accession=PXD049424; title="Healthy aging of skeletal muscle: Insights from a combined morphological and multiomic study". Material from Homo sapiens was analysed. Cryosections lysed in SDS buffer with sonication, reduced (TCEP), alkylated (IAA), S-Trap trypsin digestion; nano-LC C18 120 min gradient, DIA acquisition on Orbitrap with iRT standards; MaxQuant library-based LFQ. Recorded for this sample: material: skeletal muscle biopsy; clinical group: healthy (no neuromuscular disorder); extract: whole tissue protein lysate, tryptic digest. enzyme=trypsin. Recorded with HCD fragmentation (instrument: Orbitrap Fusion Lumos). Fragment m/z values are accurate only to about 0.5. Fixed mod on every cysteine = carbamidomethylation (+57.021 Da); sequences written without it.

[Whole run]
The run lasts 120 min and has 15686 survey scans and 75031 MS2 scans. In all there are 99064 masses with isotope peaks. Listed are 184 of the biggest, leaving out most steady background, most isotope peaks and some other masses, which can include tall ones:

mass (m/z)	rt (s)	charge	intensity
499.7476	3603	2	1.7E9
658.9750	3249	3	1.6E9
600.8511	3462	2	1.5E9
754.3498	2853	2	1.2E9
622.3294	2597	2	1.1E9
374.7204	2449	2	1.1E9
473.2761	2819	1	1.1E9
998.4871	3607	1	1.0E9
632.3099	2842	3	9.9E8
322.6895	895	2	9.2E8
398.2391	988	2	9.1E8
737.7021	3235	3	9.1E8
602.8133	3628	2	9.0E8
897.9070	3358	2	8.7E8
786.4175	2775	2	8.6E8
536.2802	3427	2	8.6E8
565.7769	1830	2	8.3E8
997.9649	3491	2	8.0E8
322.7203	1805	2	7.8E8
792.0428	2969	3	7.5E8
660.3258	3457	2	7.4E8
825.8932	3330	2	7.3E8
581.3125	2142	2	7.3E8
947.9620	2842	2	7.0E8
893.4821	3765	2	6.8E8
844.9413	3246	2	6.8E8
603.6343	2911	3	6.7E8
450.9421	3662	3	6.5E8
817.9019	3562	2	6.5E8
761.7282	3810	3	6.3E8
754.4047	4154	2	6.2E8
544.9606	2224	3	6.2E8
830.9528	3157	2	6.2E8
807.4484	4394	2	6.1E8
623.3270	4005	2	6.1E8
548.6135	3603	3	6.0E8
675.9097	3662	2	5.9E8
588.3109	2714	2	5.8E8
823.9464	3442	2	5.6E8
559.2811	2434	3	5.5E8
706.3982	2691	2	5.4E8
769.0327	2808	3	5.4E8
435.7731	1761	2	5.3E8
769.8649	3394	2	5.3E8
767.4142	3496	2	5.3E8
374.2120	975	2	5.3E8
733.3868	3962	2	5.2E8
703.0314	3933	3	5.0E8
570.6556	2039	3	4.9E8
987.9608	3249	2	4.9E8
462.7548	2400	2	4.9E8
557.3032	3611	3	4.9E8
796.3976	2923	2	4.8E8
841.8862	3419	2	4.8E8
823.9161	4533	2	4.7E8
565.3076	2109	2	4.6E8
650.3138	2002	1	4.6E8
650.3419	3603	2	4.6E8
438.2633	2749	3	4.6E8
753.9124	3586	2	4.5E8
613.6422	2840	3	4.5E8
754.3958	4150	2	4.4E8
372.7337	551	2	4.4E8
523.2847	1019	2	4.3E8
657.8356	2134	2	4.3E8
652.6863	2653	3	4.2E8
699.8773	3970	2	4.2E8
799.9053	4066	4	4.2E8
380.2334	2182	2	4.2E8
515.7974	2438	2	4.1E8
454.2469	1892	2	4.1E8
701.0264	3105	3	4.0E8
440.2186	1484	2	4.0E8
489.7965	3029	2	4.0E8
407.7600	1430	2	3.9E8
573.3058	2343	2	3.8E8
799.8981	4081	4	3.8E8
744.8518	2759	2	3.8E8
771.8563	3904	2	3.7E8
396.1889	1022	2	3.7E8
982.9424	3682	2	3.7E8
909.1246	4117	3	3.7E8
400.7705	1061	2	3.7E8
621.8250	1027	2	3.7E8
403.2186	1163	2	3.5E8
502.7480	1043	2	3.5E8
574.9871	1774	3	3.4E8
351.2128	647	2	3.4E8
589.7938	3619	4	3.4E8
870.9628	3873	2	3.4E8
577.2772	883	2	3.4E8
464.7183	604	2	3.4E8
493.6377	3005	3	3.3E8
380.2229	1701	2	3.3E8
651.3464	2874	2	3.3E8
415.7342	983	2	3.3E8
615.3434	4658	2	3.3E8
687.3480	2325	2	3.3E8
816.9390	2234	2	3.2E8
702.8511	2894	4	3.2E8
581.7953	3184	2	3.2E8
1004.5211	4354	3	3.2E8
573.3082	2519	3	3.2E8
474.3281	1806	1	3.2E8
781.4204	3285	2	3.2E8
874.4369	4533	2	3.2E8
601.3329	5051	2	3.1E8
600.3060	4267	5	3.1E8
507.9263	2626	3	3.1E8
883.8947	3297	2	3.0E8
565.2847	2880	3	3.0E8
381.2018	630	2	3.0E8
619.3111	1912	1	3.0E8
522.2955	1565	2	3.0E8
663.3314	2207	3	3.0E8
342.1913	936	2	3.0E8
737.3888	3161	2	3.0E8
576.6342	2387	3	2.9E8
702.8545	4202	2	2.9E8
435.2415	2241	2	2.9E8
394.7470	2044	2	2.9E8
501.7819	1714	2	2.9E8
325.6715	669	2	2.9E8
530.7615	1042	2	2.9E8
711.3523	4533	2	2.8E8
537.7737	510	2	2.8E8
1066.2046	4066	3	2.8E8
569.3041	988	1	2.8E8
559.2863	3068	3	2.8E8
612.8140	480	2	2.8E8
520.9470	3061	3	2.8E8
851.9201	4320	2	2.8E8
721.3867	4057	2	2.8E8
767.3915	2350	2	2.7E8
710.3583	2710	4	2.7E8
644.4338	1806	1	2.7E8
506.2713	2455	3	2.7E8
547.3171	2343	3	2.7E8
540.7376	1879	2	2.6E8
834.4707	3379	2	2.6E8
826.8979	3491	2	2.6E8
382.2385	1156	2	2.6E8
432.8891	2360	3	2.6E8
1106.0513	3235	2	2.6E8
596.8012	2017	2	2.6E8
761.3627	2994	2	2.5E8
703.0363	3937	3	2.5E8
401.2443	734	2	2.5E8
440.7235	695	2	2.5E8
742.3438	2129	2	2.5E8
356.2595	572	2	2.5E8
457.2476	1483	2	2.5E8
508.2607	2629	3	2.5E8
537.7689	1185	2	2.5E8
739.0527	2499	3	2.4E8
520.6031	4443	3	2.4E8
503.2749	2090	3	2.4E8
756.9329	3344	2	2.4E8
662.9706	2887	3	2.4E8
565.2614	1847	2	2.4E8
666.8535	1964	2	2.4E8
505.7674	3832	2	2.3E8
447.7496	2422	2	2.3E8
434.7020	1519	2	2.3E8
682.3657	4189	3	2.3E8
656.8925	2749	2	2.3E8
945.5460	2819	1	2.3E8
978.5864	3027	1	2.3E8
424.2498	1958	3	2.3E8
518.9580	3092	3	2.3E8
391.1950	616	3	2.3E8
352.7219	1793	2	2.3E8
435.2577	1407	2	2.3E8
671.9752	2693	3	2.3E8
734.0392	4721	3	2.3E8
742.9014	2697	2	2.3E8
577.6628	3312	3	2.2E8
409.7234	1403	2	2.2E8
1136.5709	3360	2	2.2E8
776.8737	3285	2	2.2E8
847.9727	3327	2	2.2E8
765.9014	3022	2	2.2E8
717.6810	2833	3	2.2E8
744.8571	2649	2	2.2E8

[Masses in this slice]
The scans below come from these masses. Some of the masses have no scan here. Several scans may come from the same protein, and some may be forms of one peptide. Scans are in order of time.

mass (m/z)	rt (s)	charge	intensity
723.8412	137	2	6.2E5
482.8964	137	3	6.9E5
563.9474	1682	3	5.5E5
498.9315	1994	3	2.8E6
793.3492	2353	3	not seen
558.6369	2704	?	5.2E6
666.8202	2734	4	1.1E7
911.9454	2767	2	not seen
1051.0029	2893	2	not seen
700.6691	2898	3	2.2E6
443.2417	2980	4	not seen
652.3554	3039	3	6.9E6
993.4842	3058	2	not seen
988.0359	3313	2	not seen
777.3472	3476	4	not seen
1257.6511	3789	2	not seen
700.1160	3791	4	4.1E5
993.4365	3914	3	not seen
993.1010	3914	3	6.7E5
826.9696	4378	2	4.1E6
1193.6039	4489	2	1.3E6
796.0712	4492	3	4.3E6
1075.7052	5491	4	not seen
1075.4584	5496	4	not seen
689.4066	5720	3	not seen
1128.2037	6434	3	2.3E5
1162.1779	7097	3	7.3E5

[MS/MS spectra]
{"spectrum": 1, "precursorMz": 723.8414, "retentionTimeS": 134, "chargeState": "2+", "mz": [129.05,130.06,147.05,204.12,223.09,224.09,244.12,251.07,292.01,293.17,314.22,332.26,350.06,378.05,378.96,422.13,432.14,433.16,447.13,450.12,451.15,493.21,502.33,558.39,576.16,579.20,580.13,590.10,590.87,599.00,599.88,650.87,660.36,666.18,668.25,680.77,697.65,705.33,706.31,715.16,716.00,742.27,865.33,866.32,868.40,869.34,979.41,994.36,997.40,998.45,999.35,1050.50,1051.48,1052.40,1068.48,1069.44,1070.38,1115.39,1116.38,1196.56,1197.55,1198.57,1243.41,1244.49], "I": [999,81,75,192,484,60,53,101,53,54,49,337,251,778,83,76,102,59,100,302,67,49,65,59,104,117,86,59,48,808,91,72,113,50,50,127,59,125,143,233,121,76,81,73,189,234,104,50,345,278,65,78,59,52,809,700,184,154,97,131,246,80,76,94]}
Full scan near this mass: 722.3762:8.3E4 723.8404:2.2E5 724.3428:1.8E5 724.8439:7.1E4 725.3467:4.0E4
Peptide: SYKAEYEEDKGK (confidence 0.99)
Fragment annotation: 129.05 = y1-H2O; 147.05 = y1; 204.12 = y2; 223.09 = a2; 251.07 = b2; 314.22 = y3-H2O; 332.26 = y3; 422.13 = a4; 432.14 = b4-H2O; 447.13 = y4; 450.12 = b4; 451.15 = b4 isotope; 576.16 = y5; 579.20 = b5; 599.00 = y10(2+); 650.87 = b11(2+); 680.77 = y11(2+); 705.33 = y6; 715.16 = precursor-H2O(2+); 742.27 = b6; 868.40 = y7; 979.41 = y8-H2O; 997.40 = y8; 998.45 = y8 isotope; 1050.50 = y9-H2O; 1068.48 = y9; 1115.39 = b9; 1116.38 = b9 isotope; 1196.56 = y10; 1243.41 = b10

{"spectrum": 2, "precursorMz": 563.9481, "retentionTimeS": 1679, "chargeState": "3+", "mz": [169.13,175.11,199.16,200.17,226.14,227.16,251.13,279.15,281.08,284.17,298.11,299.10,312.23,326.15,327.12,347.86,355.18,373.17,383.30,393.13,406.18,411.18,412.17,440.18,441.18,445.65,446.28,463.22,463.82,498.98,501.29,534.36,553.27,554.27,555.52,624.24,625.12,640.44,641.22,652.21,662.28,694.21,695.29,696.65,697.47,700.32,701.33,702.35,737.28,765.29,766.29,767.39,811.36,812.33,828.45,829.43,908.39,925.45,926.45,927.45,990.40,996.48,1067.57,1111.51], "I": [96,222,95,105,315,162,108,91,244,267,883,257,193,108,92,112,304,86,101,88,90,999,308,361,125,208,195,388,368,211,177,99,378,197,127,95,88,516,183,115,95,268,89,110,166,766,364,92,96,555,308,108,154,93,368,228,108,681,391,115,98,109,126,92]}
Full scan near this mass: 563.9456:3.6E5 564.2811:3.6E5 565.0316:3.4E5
Peptide: CHIPADAPQFIQHR (confidence 0.99)
Fragment annotation: 175.11 = y1; 298.11 = b2; 312.23 = y2; 347.86 = b6(2+); 383.30 = b7(2+); 393.13 = b3-H2O; 411.18 = b3; 412.17 = b3 isotope; 440.18 = y3; 441.18 = y3 isotope; 463.22 = y7(2+); 498.98 = y8(2+); 553.27 = y4; 640.44 = y11(2+); 694.21 = b6; 695.29 = b6 isotope; 700.32 = y5; 701.33 = y5 isotope; 765.29 = b7 or y13(2+); 811.36 = y6-NH3; 812.33 = y6-NH3 isotope; 828.45 = y6; 829.43 = y6 isotope; 908.39 = y7-NH3; 925.45 = y7; 926.45 = y7 isotope; 990.40 = b9; 996.48 = y8; 1111.51 = y9

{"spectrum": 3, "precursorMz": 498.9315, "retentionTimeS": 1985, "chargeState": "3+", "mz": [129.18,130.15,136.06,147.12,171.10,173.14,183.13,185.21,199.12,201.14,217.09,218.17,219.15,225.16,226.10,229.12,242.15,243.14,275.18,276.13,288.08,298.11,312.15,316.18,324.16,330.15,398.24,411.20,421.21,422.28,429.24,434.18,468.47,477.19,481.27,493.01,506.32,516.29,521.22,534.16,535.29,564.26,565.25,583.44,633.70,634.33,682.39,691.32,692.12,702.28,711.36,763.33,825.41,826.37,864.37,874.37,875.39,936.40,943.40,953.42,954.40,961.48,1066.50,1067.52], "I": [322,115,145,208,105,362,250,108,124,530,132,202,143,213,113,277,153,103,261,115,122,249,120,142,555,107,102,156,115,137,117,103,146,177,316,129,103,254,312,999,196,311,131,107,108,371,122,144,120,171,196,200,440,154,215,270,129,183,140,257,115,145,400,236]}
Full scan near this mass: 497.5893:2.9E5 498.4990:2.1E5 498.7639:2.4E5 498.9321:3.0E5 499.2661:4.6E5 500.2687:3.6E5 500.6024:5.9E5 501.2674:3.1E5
Peptide: LDTVLQNFSSDKK (confidence 0.99)
Fragment annotation: 147.12 = y1; 201.14 = a2; 229.12 = b2; 275.18 = y2; 312.15 = b3-H2O; 330.15 = b3; 411.20 = b4-H2O; 429.24 = b4; 477.19 = y4 or y8(2+); 493.01 = precursor-H2O(3+); 534.16 = y9(2+); 564.26 = y5; 565.25 = y5 isotope; 583.44 = y10(2+); 634.33 = y11(2+); 691.32 = y12(2+); 711.36 = y6; 825.41 = y7; 826.37 = y7 isotope; 936.40 = y8-NH3; 953.42 = y8; 954.40 = y8 isotope; 1066.50 = y9; 1067.52 = y9 isotope

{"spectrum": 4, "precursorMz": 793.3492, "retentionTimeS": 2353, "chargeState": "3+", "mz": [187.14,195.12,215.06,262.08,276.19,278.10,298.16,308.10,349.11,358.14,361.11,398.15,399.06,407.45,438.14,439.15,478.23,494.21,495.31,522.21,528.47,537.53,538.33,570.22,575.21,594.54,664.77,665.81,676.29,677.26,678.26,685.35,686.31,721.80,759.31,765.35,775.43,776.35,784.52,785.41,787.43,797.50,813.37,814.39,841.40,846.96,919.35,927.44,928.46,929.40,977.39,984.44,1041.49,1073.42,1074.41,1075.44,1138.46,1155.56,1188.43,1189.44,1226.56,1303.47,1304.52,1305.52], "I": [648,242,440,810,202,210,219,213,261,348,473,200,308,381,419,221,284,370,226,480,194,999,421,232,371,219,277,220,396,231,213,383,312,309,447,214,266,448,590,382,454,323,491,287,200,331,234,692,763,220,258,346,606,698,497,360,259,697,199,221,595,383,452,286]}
Peptide: DVLGHYVGSMEDPYHTHCMK isolated at M+2 (confidence 0.99)
Fragment annotation: 187.14 = a2; 215.06 = b2; 278.10 = y2; 438.14 = y3; 522.21 = b5; 575.21 = y4; 664.77 = y16(3+); 676.29 = y5; 677.26 = y5 isotope; 685.35 = b6; 784.52 = b7; 785.41 = b7 isotope; 813.37 = y6; 814.39 = y6 isotope; 841.40 = b8; 919.35 = y15-NH3(2+) or y15-H2O(2+); 928.46 = b9; 929.40 = b9 isotope; 1073.42 = y8; 1074.41 = y8 isotope; 1188.43 = y9; 1303.47 = b12

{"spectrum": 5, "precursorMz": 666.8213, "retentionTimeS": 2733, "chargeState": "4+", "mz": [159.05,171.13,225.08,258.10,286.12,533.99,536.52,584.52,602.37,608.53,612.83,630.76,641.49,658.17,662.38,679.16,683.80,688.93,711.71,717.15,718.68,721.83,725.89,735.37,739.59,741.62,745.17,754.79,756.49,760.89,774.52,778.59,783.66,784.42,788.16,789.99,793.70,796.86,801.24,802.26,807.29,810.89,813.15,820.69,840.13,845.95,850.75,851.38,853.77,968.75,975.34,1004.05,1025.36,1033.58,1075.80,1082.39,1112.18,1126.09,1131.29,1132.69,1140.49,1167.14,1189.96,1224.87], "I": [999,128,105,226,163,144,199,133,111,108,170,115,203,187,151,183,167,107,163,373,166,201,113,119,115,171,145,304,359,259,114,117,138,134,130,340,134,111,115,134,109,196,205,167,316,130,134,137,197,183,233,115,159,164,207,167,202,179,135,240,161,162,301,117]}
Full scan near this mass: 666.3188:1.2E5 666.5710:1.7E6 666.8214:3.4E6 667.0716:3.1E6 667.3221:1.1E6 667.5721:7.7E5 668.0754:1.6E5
Peptide: not identified

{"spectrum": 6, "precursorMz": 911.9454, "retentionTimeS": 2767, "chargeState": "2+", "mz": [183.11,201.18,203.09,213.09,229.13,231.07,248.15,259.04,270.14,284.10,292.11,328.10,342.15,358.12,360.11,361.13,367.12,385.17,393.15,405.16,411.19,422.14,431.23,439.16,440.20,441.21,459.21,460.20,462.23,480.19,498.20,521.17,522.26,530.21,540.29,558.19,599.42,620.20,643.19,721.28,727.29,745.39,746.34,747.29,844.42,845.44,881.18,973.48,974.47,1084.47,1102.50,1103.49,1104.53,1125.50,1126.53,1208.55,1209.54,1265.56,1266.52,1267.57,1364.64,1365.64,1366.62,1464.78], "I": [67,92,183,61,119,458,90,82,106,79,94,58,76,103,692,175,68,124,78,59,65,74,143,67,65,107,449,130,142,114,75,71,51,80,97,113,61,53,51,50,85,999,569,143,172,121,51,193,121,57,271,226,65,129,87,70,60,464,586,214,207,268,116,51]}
Peptide: TEEVVYEEVPGETITK (confidence 0.90)
Fragment annotation: 203.09 = a2; 213.09 = b2-H2O; 231.07 = b2; 248.15 = y2; 342.15 = b3-H2O; 360.11 = b3; 431.23 = a4; 441.21 = b4-H2O; 459.21 = b4; 460.20 = b4 isotope; 462.23 = y4; 530.21 = a5; 540.29 = b5-H2O; 558.19 = b5; 721.28 = b6; 727.29 = y7-H2O; 745.39 = y7; 746.34 = y7 isotope; 844.42 = y8; 845.44 = y8 isotope; 973.48 = y9; 974.47 = y9 isotope; 1084.47 = y10-H2O; 1102.50 = y10; 1103.49 = y10 isotope; 1265.56 = y11; 1364.64 = y12

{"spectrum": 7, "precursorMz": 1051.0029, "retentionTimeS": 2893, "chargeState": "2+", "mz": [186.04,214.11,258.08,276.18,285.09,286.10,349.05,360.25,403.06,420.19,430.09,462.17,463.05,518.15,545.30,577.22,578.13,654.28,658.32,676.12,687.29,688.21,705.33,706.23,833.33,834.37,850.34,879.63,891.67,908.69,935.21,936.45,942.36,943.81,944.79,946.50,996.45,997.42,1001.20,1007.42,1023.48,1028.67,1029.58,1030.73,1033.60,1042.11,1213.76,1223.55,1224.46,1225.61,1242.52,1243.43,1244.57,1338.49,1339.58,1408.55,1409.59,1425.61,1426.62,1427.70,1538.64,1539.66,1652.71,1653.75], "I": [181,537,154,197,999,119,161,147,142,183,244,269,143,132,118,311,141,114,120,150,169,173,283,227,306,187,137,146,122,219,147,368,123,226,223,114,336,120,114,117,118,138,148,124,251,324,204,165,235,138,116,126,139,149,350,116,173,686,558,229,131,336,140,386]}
Peptide: VNAYNLSDNLYKQDWEK isolated at M+1 (confidence 0.60); VNAYNLSDN(deam)LYKQDWEK (confidence 0.15); VNAYN(deam)LSDNLYKQDWEK (confidence 0.05); VNAYNLSDNLYKQ(deam)DWEK (confidence 0.05); another sequence or form (confidence 0.15)
Fragment annotation for the leading candidate: 186.04 = a2; 214.11 = b2; 258.08 = y2-H2O; 276.18 = y2; 285.09 = b3; 420.19 = a4; 430.09 = b4-H2O; 462.17 = y3; 545.30 = b5-NH3; 577.22 = y4; 578.13 = y4 isotope; 658.32 = b6-NH3; 687.29 = y5-H2O; 688.21 = y5-NH3; 705.33 = y5; 833.33 = y6; 834.37 = y6 isotope; 908.69 = y14(2+); 943.81 = y15(2+); 996.45 = y7; 997.42 = y7 isotope; 1001.20 = y16(2+); 1223.55 = y9; 1338.49 = y10; 1408.55 = y11-NH3; 1425.61 = y11; 1426.62 = y11 isotope; 1538.64 = y12; 1652.71 = y13

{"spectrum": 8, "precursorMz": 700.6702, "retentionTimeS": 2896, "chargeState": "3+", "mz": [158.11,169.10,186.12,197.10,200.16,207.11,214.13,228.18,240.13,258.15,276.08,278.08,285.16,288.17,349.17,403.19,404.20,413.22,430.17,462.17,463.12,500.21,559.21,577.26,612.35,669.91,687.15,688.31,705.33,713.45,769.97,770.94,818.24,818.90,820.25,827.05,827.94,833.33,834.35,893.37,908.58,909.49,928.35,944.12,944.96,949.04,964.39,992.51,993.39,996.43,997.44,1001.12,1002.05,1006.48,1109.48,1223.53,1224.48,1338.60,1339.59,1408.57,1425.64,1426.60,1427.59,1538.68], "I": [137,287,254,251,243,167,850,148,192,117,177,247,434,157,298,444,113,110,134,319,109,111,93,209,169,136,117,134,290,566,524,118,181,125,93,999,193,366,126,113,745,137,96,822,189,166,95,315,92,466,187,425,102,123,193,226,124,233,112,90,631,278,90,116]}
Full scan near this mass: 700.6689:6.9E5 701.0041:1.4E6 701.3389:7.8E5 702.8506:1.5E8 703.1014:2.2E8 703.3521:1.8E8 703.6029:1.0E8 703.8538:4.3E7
Peptide: VNAYNLSDNLYKQDWEK (confidence 0.99)
Fragment annotation: 186.12 = a2; 197.10 = b2-NH3; 214.13 = b2; 258.15 = y2-H2O; 276.08 = y2; 285.16 = b3; 430.17 = b4-H2O or b8-H2O(2+); 462.17 = y3; 463.12 = y3 isotope; 559.21 = y4-H2O; 577.26 = y4; 612.35 = y9(2+); 669.91 = y10(2+); 688.31 = y5-NH3; 705.33 = y5; 713.45 = y11(2+); 769.97 = y12(2+); 820.25 = b14(2+); 827.05 = y13(2+); 833.33 = y6; 834.35 = y6 isotope; 908.58 = y14(2+); 944.12 = y15(2+); 996.43 = y7; 997.44 = y7 isotope; 1001.12 = y16(2+); 1109.48 = y8; 1223.53 = y9; 1224.48 = y9 isotope; 1338.60 = y10; 1339.59 = y10 isotope; 1408.57 = y11-NH3; 1425.64 = y11; 1426.60 = y11 isotope; 1538.68 = y12

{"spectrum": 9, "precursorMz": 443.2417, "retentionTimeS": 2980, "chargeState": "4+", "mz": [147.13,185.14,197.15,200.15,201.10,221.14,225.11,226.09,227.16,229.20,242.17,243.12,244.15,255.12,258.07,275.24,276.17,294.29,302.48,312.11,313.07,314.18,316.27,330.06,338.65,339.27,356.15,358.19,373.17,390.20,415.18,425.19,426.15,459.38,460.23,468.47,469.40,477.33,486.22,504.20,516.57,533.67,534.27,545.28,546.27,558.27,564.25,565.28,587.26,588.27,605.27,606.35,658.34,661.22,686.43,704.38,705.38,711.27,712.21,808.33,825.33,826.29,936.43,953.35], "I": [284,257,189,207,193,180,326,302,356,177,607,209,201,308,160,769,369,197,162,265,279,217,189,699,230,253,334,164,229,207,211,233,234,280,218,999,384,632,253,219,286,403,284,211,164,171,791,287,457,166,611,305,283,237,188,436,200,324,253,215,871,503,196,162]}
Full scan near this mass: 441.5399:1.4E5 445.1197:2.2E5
Relative to scan 3, the neutral mass is about 275.17 Da heavier. Recurring here: scan 3's y1, y2, y5, y6, y7, y8 and y9(2+). Shifted by that mass: scan 3's b2 to 504.20 (b4 here), b3 to 605.27 (b5 here), b4 to 704.38 (b6 here).
Peptide: FKLDTVLQNFSSDKK (confidence 0.99)
Fragment annotation: 147.13 = y1; 258.07 = b2-H2O or y2-NH3; 275.24 = y2; 356.15 = y6(2+) or y9(3+); 373.17 = y3-NH3; 390.20 = y3; 477.33 = y4 or y8(2+); 486.22 = b4-H2O; 504.20 = b4; 533.67 = y9(2+); 564.25 = y5; 565.28 = y5 isotope; 587.26 = b5-H2O; 605.27 = b5; 606.35 = b5 isotope; 686.43 = b6-H2O; 704.38 = b6; 705.38 = b6 isotope; 711.27 = y6; 808.33 = y7-NH3; 825.33 = y7; 826.29 = y7 isotope; 936.43 = y8-NH3; 953.35 = y8

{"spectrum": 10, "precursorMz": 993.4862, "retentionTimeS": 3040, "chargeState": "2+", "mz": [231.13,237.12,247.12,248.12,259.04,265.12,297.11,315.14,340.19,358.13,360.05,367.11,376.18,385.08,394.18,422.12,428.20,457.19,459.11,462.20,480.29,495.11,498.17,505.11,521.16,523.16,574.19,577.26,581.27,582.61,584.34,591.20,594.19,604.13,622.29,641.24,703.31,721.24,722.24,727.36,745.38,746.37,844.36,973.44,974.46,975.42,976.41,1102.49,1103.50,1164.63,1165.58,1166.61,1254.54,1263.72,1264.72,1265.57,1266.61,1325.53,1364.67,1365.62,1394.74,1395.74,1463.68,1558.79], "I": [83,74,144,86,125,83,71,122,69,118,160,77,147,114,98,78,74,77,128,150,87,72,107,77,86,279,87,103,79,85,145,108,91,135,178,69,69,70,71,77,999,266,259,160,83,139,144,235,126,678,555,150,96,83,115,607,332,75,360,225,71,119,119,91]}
Against scan 6, the neutral mass is about 163.08 Da heavier. Shared peaks include scan 6's y2, y4, y7, y8, y9, y10, y11 and y12. Shifted by that mass: scan 6's b2 to 394.18 (b3 here), b3 to 523.16 (b4 here), b4 to 622.29 (b5 here), b5 to 721.24 (b6 here).
Peptide: YTEEVVYEEVPGETITK (confidence 0.99)
Fragment annotation: 231.13 = y2-NH3; 237.12 = a2; 247.12 = b2-H2O; 248.12 = y2; 265.12 = b2; 376.18 = b3-H2O; 394.18 = b3; 462.20 = y4; 495.11 = a4; 505.11 = b4-H2O; 523.16 = b4; 574.19 = y5-NH3; 591.20 = y5; 594.19 = a5; 604.13 = b5-H2O; 622.29 = b5; 703.31 = b6-H2O; 721.24 = b6; 727.36 = y7-H2O; 745.38 = y7; 746.37 = y7 isotope; 844.36 = y8; 973.44 = y9; 974.46 = y9 isotope; 1102.49 = y10; 1103.50 = y10 isotope; 1265.57 = y11; 1266.61 = y11 isotope; 1364.67 = y12; 1365.62 = y12 isotope; 1463.68 = y13

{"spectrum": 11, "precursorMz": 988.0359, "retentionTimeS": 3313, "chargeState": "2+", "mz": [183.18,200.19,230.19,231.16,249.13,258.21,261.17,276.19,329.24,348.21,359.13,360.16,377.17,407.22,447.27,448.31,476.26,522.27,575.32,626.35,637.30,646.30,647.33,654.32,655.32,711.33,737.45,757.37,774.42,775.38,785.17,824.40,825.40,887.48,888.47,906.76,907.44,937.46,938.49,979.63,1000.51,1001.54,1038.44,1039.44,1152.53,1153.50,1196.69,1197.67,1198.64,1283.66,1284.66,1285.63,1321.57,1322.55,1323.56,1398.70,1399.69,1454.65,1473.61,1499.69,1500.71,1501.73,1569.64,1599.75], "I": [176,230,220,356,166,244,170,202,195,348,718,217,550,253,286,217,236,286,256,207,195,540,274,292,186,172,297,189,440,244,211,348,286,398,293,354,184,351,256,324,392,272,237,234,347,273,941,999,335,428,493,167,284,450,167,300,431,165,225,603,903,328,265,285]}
Peptide: FTQVTDSPVLLQAQVNSK (confidence 0.90)
Fragment annotation: 231.16 = b2-H2O; 249.13 = b2; 348.21 = y3; 359.13 = b3-H2O; 377.17 = b3; 447.27 = y4; 476.26 = b4; 575.32 = y5; 646.30 = y6; 647.33 = y6 isotope; 757.37 = y7-NH3; 774.42 = y7; 775.38 = y7 isotope; 887.48 = y8; 1000.51 = y9; 1001.54 = y9 isotope; 1196.69 = y11; 1283.66 = y12; 1398.70 = y13; 1499.69 = y14

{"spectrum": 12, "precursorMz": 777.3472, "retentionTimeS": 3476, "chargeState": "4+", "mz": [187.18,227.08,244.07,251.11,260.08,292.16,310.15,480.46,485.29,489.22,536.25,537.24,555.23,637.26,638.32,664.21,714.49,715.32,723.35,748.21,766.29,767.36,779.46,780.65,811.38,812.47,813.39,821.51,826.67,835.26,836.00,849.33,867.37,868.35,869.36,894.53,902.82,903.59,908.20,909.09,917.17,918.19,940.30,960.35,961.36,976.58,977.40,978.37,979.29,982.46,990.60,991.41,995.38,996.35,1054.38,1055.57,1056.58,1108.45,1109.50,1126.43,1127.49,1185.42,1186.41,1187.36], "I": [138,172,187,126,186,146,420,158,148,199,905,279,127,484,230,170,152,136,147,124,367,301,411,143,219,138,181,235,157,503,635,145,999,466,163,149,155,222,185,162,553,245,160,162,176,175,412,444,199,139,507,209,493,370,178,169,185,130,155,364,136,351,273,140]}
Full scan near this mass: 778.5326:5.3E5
Peptide: KYQEDFEN(deam)MKDQIYFMQTETPEYK (confidence 0.50); KYQEDFENMKDQ(deam)IYFMQTETPEYK (confidence 0.40)
Same sequence; the site is what is uncertain.
Fragment annotation for the leading candidate: 292.16 = b2 or y2-H2O; 310.15 = y2; 536.25 = y4; 537.24 = y4 isotope; 637.26 = y5; 638.32 = y5 isotope; 664.21 = b5; 766.29 = y6; 779.46 = b12(2+); 811.38 = b6; 812.47 = b6 isotope; 836.00 = b13(2+); 849.33 = y7-H2O; 867.37 = y7; 868.35 = y7 isotope; 917.17 = b14(2+); 940.30 = b7; 961.36 = y15(2+); 977.40 = y8-H2O; 978.37 = y8-NH3; 979.29 = y8-NH3 isotope; 995.38 = y8; 996.35 = y8 isotope; 1056.58 = b16(2+); 1108.45 = y9-H2O; 1126.43 = y9; 1127.49 = y9 isotope

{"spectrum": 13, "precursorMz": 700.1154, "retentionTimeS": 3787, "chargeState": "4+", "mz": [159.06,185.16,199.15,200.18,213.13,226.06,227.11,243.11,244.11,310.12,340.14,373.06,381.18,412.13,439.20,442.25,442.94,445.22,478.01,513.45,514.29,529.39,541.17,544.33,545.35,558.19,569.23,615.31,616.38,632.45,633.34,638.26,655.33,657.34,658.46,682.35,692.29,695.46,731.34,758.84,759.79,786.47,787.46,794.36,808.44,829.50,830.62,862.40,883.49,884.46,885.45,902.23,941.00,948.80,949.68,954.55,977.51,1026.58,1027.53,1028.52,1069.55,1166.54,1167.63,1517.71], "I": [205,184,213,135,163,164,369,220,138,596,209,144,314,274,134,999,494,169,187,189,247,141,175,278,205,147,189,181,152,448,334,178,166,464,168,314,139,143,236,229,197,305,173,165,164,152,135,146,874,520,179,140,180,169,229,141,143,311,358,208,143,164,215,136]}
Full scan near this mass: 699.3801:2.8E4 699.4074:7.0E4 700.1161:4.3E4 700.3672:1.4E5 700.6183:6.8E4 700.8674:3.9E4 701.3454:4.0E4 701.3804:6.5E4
Peptide: QNWEDTKDKYLLPPDAPELVQAVK (confidence 0.99)
Fragment annotation: 159.06 = immonium W; 226.06 = b2-NH3; 243.11 = b2; 412.13 = b3-NH3; 442.25 = y8(2+); 445.22 = y4; 478.01 = y9(2+); 541.17 = b4-NH3; 544.33 = y5; 558.19 = b4; 615.31 = b15(3+); 632.45 = y12(2+); 657.34 = y6; 658.46 = y6 isotope; 758.84 = b12-H2O(2+); 786.47 = y7; 787.46 = y7 isotope; 883.49 = y8; 884.46 = y8 isotope; 954.55 = y9; 1069.55 = y10; 1166.54 = y11; 1517.71 = b12-NH3

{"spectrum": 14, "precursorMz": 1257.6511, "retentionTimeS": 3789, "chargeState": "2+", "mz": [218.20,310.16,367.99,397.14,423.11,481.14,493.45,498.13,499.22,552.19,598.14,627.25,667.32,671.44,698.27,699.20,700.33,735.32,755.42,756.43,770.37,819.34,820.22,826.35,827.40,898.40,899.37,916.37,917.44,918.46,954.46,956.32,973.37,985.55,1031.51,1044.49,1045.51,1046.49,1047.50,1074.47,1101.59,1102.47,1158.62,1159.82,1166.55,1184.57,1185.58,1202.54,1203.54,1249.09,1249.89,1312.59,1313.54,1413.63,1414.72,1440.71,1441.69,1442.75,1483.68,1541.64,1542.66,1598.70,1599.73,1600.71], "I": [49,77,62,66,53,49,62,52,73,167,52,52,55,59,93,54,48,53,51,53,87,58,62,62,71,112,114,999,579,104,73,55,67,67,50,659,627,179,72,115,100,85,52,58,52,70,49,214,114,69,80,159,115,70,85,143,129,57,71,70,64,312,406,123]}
Peptide: KGLAEQQAQFTPLADPPDIEFAK (confidence 0.99)
Fragment annotation: 218.20 = y2; 481.14 = b5-H2O; 499.22 = b5; 627.25 = b6; 755.42 = b7; 819.34 = y7; 826.35 = b8; 898.40 = y8-H2O; 899.37 = y8-NH3; 916.37 = y8; 917.44 = y8 isotope; 954.46 = b9; 1031.51 = y9; 1101.59 = b10; 1102.47 = y10; 1202.54 = b11; 1203.54 = b11 isotope; 1312.59 = y12; 1313.54 = y12 isotope; 1413.63 = y13; 1483.68 = b14; 1598.70 = b15

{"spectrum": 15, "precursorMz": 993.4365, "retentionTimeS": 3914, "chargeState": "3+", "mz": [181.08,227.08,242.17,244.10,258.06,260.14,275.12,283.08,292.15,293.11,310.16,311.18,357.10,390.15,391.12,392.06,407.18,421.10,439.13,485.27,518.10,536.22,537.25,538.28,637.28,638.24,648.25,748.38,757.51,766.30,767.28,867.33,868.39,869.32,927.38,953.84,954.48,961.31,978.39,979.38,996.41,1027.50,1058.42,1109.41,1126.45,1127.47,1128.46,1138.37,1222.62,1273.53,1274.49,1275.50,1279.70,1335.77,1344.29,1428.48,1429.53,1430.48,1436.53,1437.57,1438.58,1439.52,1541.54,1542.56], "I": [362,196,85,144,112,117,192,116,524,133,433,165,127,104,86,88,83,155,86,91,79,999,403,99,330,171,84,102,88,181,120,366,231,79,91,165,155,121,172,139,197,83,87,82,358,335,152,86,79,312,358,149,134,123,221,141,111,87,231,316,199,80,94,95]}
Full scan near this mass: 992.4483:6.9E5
Peptide: YQEDFENMKDQIYFMQ(deam)TETPEYK (confidence 0.55); another sequence or form (confidence 0.45)
Fragment annotation: 275.12 = b2-NH3; 292.15 = b2 or y2-H2O; 310.16 = y2; 421.10 = b3; 439.13 = y3; 518.10 = b4-H2O; 536.22 = y4; 537.25 = y4 isotope; 637.28 = y5; 638.24 = y5 isotope; 748.38 = y6-H2O; 766.30 = y6; 867.33 = y7; 868.39 = y7 isotope; 961.31 = y15(2+); 978.39 = y8-H2O; 996.41 = y8; 1109.41 = y9-H2O; 1127.47 = y9; 1128.46 = y9 isotope; 1274.49 = y10; 1275.50 = y10 isotope; 1279.70 = y20(2+); 1344.29 = y21(2+); 1428.48 = b11; 1429.53 = b11 isotope; 1437.57 = y11; 1438.58 = y11 isotope; 1541.54 = b12; 1542.56 = b12 isotope

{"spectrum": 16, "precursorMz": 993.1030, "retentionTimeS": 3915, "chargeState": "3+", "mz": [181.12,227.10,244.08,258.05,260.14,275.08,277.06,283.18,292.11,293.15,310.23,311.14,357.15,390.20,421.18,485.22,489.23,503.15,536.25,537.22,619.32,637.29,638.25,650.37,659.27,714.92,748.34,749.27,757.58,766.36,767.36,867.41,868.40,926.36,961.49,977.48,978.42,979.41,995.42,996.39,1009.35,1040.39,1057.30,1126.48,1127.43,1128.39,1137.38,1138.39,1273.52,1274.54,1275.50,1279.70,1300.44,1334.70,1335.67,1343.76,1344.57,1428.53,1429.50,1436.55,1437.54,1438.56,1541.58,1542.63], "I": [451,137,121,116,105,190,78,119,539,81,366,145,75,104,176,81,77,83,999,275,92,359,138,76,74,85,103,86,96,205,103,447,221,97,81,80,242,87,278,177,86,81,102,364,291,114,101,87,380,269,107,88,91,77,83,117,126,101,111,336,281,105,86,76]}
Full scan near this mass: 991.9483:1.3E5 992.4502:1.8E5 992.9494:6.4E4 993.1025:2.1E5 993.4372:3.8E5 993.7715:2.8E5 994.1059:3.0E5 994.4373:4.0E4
Peptide: YQEDFENMKDQIYFMQTETPEYK (confidence 0.99)
Fragment annotation: 275.08 = b2-NH3; 292.11 = b2; 310.23 = y2; 421.18 = b3; 489.23 = y8-H2O(2+); 536.25 = y4; 537.22 = y4 isotope; 619.32 = y5-H2O; 637.29 = y5; 638.25 = y5 isotope; 714.92 = b11(2+); 748.34 = y6-H2O; 766.36 = y6; 767.36 = y6 isotope; 867.41 = y7; 868.40 = y7 isotope; 926.36 = b7; 977.48 = y8-H2O; 978.42 = y8-NH3; 979.41 = y8-NH3 isotope; 995.42 = y8; 996.39 = y8 isotope; 1040.39 = b8-NH3; 1057.30 = b8; 1126.48 = y9; 1127.43 = y9 isotope; 1273.52 = y10; 1274.54 = y10 isotope; 1300.44 = b10; 1343.76 = y21(2+); 1428.53 = b11; 1429.50 = b11 isotope; 1436.55 = y11; 1437.54 = y11 isotope; 1541.58 = b12; 1542.63 = b12 isotope

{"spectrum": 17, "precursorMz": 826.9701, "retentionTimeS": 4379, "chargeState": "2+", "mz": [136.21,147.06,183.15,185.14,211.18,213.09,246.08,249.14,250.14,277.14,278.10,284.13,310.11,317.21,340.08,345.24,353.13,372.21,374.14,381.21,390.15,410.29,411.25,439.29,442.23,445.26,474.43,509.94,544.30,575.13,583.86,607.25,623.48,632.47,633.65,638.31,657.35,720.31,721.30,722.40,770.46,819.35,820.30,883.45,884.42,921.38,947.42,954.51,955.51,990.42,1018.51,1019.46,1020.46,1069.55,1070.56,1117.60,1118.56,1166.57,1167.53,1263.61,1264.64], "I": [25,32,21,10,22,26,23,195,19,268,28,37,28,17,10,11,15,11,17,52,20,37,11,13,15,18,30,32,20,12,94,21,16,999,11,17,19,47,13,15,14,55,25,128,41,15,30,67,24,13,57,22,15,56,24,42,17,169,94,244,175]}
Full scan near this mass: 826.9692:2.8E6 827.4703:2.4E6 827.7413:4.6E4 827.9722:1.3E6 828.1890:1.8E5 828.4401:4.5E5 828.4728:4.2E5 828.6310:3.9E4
Compared with scan 13, this peptide measures about 1144.51 Da lighter. The peaks in common include scan 13's y4, y5, y6, y8, y9, y10, y11 and y12(2+).
Peptide: YLLPPDAPELVQAVK (confidence 0.99)
Fragment annotation: 147.06 = y1; 246.08 = y2; 249.14 = a2; 277.14 = b2; 317.21 = y3; 372.21 = b3-H2O; 390.15 = b3; 445.26 = y4; 544.30 = y5; 583.86 = y11(2+); 632.47 = y12(2+); 657.35 = y6; 883.45 = y8; 884.42 = y8 isotope; 954.51 = y9; 955.51 = y9 isotope; 1069.55 = y10; 1070.56 = y10 isotope; 1166.57 = y11; 1167.53 = y11 isotope; 1263.61 = y12; 1264.64 = y12 isotope

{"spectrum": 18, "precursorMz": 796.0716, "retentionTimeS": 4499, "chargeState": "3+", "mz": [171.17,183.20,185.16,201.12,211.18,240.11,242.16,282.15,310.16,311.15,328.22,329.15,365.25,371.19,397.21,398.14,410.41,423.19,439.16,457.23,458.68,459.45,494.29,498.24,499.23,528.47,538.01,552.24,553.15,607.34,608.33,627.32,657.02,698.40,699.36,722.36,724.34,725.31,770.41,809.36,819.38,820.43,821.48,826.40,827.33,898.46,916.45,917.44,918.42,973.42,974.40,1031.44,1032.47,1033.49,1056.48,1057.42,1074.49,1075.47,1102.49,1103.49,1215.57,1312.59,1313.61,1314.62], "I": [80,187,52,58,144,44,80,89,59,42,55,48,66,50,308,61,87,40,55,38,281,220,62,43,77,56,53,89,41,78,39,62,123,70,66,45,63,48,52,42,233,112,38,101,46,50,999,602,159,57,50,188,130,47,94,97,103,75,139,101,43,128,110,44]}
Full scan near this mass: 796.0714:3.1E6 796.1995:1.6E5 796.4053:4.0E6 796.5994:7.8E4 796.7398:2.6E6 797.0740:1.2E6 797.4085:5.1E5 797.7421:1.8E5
Compared with scan 14, the neutral mass is about 128.09 Da lighter. Recurring here: that scan's y7, y8, y9, y10 and y12. Shifted by that mass: scan 14's b5 to 371.19 (b4 here), b6 to 499.23 (b5 here), b7 to 627.32 (b6 here), b9 to 826.40 (b8 here), b10 to 973.42 (b9 here).
Peptide: GLAEQQAQFTPLADPPDIEFAK (confidence 0.99)
Fragment annotation: 171.17 = b2; 183.20 = y3(2+); 201.12 = y2-NH3; 242.16 = b3; 365.25 = y3; 371.19 = b4; 410.41 = y7(2+); 458.68 = y8(2+); 494.29 = y4; 499.23 = b5; 552.24 = y10(2+); 607.34 = y5; 627.32 = b6; 657.02 = y12(2+); 722.36 = y6; 809.36 = b8-NH3; 819.38 = y7; 820.43 = y7 isotope; 826.40 = b8; 827.33 = b8 isotope; 898.46 = y8-H2O; 916.45 = y8; 917.44 = y8 isotope; 973.42 = b9; 1031.44 = y9; 1032.47 = y9 isotope; 1056.48 = b10-H2O; 1057.42 = b10-NH3; 1074.49 = b10; 1075.47 = b10 isotope; 1102.49 = y10; 1103.49 = y10 isotope; 1215.57 = y11; 1312.59 = y12; 1313.61 = y12 isotope

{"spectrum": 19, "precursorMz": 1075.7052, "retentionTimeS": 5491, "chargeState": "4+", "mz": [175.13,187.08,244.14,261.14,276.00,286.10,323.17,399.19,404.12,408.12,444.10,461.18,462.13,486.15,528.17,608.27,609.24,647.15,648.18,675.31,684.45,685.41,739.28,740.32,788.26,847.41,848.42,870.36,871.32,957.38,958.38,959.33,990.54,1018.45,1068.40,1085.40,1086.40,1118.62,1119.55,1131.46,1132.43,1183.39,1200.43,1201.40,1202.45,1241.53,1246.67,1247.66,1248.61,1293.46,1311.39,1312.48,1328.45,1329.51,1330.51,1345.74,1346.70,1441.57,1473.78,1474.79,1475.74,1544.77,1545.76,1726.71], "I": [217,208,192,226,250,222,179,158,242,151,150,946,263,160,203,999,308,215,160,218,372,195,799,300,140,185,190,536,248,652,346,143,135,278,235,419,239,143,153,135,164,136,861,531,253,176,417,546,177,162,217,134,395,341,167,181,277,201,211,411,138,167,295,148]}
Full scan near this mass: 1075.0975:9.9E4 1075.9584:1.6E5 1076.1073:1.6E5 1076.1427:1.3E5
Peptide: EGVMEFLLANHPLDCPICDQGGECDLQDQSMMFGNDR isolated at M+1 (confidence 0.80); EGVMEFLLANHPLDCPICDQ(deam)GGECDLQDQSMMFGNDR (confidence 0.05); another sequence or form (confidence 0.15)
Fragment annotation for the leading candidate: 175.13 = y1; 187.08 = b2; 286.10 = b3; 399.19 = b4-H2O; 404.12 = y3; 444.10 = y4-NH3; 461.18 = y4; 462.13 = y4 isotope; 528.17 = b5-H2O; 608.27 = y5; 609.24 = y5 isotope; 675.31 = b6-H2O; 739.28 = y6; 740.32 = y6 isotope; 788.26 = b7-H2O; 870.36 = y7; 871.32 = y7 isotope; 957.38 = y8; 958.38 = y8 isotope; 990.54 = b9; 1068.40 = y9-NH3; 1085.40 = y9; 1086.40 = y9 isotope; 1183.39 = y10-NH3; 1200.43 = y10; 1201.40 = y10 isotope; 1241.53 = b11; 1311.39 = y11-NH3; 1312.48 = y11-NH3 isotope; 1328.45 = y11; 1329.51 = y11 isotope; 1441.57 = y12; 1726.71 = b15

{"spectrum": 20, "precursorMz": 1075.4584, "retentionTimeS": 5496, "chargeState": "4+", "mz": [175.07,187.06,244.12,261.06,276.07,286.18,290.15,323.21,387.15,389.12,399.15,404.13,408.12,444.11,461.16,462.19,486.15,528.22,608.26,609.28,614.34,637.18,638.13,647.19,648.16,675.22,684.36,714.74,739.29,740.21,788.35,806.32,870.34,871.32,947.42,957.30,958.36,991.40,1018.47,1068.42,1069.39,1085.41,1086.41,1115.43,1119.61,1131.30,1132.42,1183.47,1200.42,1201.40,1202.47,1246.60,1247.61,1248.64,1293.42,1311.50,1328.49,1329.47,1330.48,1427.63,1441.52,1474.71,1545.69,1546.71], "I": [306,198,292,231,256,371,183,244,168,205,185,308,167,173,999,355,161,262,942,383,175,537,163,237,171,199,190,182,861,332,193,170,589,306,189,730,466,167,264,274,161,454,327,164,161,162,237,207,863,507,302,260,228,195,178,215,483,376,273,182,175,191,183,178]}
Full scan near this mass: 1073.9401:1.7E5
Peptide: EGVMEFLLANHPLDCPICDQGGECDLQDQSMMFGNDR (confidence 0.90)
Fragment annotation: 175.07 = y1; 187.06 = b2; 286.18 = b3; 290.15 = y2; 387.15 = y3-NH3; 389.12 = a4; 399.15 = b4-H2O; 404.13 = y3; 444.11 = y4-NH3; 461.16 = y4; 462.19 = y4 isotope; 528.22 = b5-H2O; 608.26 = y5; 609.28 = y5 isotope; 675.22 = b6-H2O; 739.29 = y6; 740.21 = y6 isotope; 788.35 = b7-H2O; 806.32 = b7; 870.34 = y7; 871.32 = y7 isotope; 957.30 = y8; 958.36 = y8 isotope; 1068.42 = y9-NH3; 1069.39 = y9-NH3 isotope; 1085.41 = y9; 1086.41 = y9 isotope; 1183.47 = y10-NH3; 1200.42 = y10; 1201.40 = y10 isotope; 1311.50 = y11-NH3; 1328.49 = y11; 1329.47 = y11 isotope; 1441.52 = y12

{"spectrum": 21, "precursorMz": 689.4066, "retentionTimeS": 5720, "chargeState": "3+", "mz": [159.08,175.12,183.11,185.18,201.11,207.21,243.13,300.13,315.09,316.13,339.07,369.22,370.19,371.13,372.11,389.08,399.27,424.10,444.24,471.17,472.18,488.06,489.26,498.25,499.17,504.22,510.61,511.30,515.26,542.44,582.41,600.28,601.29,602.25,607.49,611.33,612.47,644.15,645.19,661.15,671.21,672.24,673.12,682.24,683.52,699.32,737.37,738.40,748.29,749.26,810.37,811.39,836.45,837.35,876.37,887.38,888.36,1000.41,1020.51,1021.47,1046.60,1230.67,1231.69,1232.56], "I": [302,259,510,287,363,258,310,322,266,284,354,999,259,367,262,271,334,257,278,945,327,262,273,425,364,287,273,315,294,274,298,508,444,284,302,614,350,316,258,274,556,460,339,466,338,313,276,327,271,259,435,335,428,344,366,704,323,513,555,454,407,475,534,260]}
Peptide: LEGVLGPAVPLPLQALEPPR (confidence 0.99)
Fragment annotation: 175.12 = y1; 185.18 = y3(2+); 243.13 = b2; 300.13 = b3; 369.22 = y3; 370.19 = y3 isotope; 399.27 = b4; 498.25 = y4; 515.26 = b11-H2O(2+) or b11-NH3(2+); 611.33 = y5; 682.24 = y6; 683.52 = precursor-H2O(3+); 737.37 = b8; 810.37 = y7; 836.45 = b9; 1020.51 = y9; 1021.47 = y9 isotope; 1046.60 = b11; 1230.67 = y11

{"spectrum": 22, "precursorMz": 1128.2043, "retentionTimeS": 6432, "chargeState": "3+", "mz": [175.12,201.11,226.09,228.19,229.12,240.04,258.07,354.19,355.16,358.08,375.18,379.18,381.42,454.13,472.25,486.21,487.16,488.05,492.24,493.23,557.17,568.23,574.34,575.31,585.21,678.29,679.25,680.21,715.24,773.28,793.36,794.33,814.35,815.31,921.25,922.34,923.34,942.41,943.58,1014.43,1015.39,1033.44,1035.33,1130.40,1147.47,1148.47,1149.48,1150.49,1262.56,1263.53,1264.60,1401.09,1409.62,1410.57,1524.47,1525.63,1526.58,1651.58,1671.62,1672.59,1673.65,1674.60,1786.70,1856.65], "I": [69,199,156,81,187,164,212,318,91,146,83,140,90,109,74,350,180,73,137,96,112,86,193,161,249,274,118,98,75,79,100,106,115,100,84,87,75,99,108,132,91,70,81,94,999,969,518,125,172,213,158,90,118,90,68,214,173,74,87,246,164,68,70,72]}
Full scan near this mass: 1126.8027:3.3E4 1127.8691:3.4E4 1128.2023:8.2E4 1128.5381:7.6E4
Peptide: DIEQVPQQPTYVQALFDFDPQEDGELGFR isolated at M+1 (confidence 0.85); another sequence or form (confidence 0.15)
Fragment annotation: 175.12 = y1; 201.11 = a2; 229.12 = b2; 358.08 = b3; 379.18 = y3; 486.21 = b4; 492.24 = y4; 568.23 = b5-NH3; 574.34 = y10(2+); 585.21 = b5; 678.29 = y6; 679.25 = y6 isotope; 793.36 = y7; 922.34 = y8; 1035.33 = b9; 1130.40 = y10-NH3; 1147.47 = y10; 1262.56 = y11; 1409.62 = y12; 1410.57 = y12 isotope; 1524.47 = y13; 1671.62 = y14

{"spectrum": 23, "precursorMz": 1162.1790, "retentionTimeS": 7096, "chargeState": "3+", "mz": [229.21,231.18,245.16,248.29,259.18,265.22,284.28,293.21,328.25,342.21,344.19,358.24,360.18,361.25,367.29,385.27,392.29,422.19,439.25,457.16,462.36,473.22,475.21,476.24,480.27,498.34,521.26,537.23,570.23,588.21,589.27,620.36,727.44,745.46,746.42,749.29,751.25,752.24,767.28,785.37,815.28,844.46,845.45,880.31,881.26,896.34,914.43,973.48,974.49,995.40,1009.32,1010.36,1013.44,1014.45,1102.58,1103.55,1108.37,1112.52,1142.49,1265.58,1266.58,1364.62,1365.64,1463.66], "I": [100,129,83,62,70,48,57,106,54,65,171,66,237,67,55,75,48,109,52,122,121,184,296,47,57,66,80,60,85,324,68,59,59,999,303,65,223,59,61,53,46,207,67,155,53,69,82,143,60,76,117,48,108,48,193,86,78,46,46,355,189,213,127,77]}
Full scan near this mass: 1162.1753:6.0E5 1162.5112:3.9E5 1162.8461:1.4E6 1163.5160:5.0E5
Relative to scan 10, the neutral mass is about 1498.56 Da heavier. Recurring here: scan 10's y4, y7, y8, y9, y10, y11, y12 and y13.
Peptide: (ac)-ADDEDYEEVVEYYTEEVVYEEVPGETITK (confidence 0.99)
Fragment annotation: 229.21 = b2; 231.18 = y2-NH3; 248.29 = y2; 344.19 = b3 or y3-NH3; 462.36 = y4; 473.22 = b4; 570.23 = b5-H2O; 588.21 = b5; 589.27 = b5 isotope; 727.44 = y7-H2O; 745.46 = y7; 746.42 = y7 isotope; 751.25 = b6; 752.24 = b6 isotope; 844.46 = y8; 845.45 = y8 isotope; 880.31 = b7; 881.26 = b7 isotope; 973.48 = y9; 974.49 = y9 isotope; 1009.32 = b8; 1010.36 = b8 isotope; 1102.58 = y10; 1103.55 = y10 isotope; 1108.37 = b9; 1265.58 = y11; 1266.58 = y11 isotope; 1364.62 = y12; 1365.64 = y12 isotope; 1463.66 = y13

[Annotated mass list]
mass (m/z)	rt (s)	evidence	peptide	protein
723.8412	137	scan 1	SYKAEYEEDKGK	NEB
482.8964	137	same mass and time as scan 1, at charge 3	SYKAEYEEDKGK	NEB
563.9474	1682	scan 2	CHIPADAPQFIQHR	NEB
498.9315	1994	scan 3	LDTVLQNFSSDKK	NEB
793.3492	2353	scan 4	DVLGHYVGSMEDPYHTHCMK isolated at M+2	NEB
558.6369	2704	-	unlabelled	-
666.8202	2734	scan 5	unlabelled	-
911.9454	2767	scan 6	TEEVVYEEVPGETITK	NEB
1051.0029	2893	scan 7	VNAYNLSDNLYKQDWEK isolated at M+1 (modification uncertain)	NEB
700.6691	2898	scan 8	VNAYNLSDNLYKQDWEK	NEB
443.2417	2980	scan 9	FKLDTVLQNFSSDKK	NEB
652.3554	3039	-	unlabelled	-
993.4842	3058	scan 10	YTEEVVYEEVPGETITK	NEB
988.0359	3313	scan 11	FTQVTDSPVLLQAQVNSK	NEB
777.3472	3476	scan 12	KYQEDFEN(deam)MKDQIYFMQTETPEYK (site uncertain)	NEB
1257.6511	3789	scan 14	KGLAEQQAQFTPLADPPDIEFAK	NEB
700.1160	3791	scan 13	QNWEDTKDKYLLPPDAPELVQAVK	NEB
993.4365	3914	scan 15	YQEDFENMKDQIYFMQ(deam)TETPEYK (uncertain)	NEB, if the peptide is right
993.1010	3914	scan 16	YQEDFENMKDQIYFMQTETPEYK	NEB
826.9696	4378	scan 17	YLLPPDAPELVQAVK	NEB
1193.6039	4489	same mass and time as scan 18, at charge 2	GLAEQQAQFTPLADPPDIEFAK	NEB
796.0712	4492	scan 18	GLAEQQAQFTPLADPPDIEFAK	NEB
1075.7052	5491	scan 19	EGVMEFLLANHPLDCPICDQGGECDLQDQSMMFGNDR isolated at M+1 (modification uncertain)	NDUFS1
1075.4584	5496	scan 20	EGVMEFLLANHPLDCPICDQGGECDLQDQSMMFGNDR	NDUFS1
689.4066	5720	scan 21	LEGVLGPAVPLPLQALEPPR	PERM1
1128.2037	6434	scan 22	DIEQVPQQPTYVQALFDFDPQEDGELGFR isolated at M+1	GRB2
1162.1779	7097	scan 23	(ac)-ADDEDYEEVVEYYTEEVVYEEVPGETITK	NEB

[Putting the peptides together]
- Scans 1, 2, 3, 4, 6, 7, 8, 9, 10, 11, 12, 13, 14, 16, 17, 18 and 23: 16 peptides of Nebulin (NEB, P20929). These scans cover residues 2-30, 174-197, 244-266, 311-334, 407-421, 502-519, 551-567, 676-695, 704-715 and 784-797 of its 8525 residues. Scan 15 may belong here too.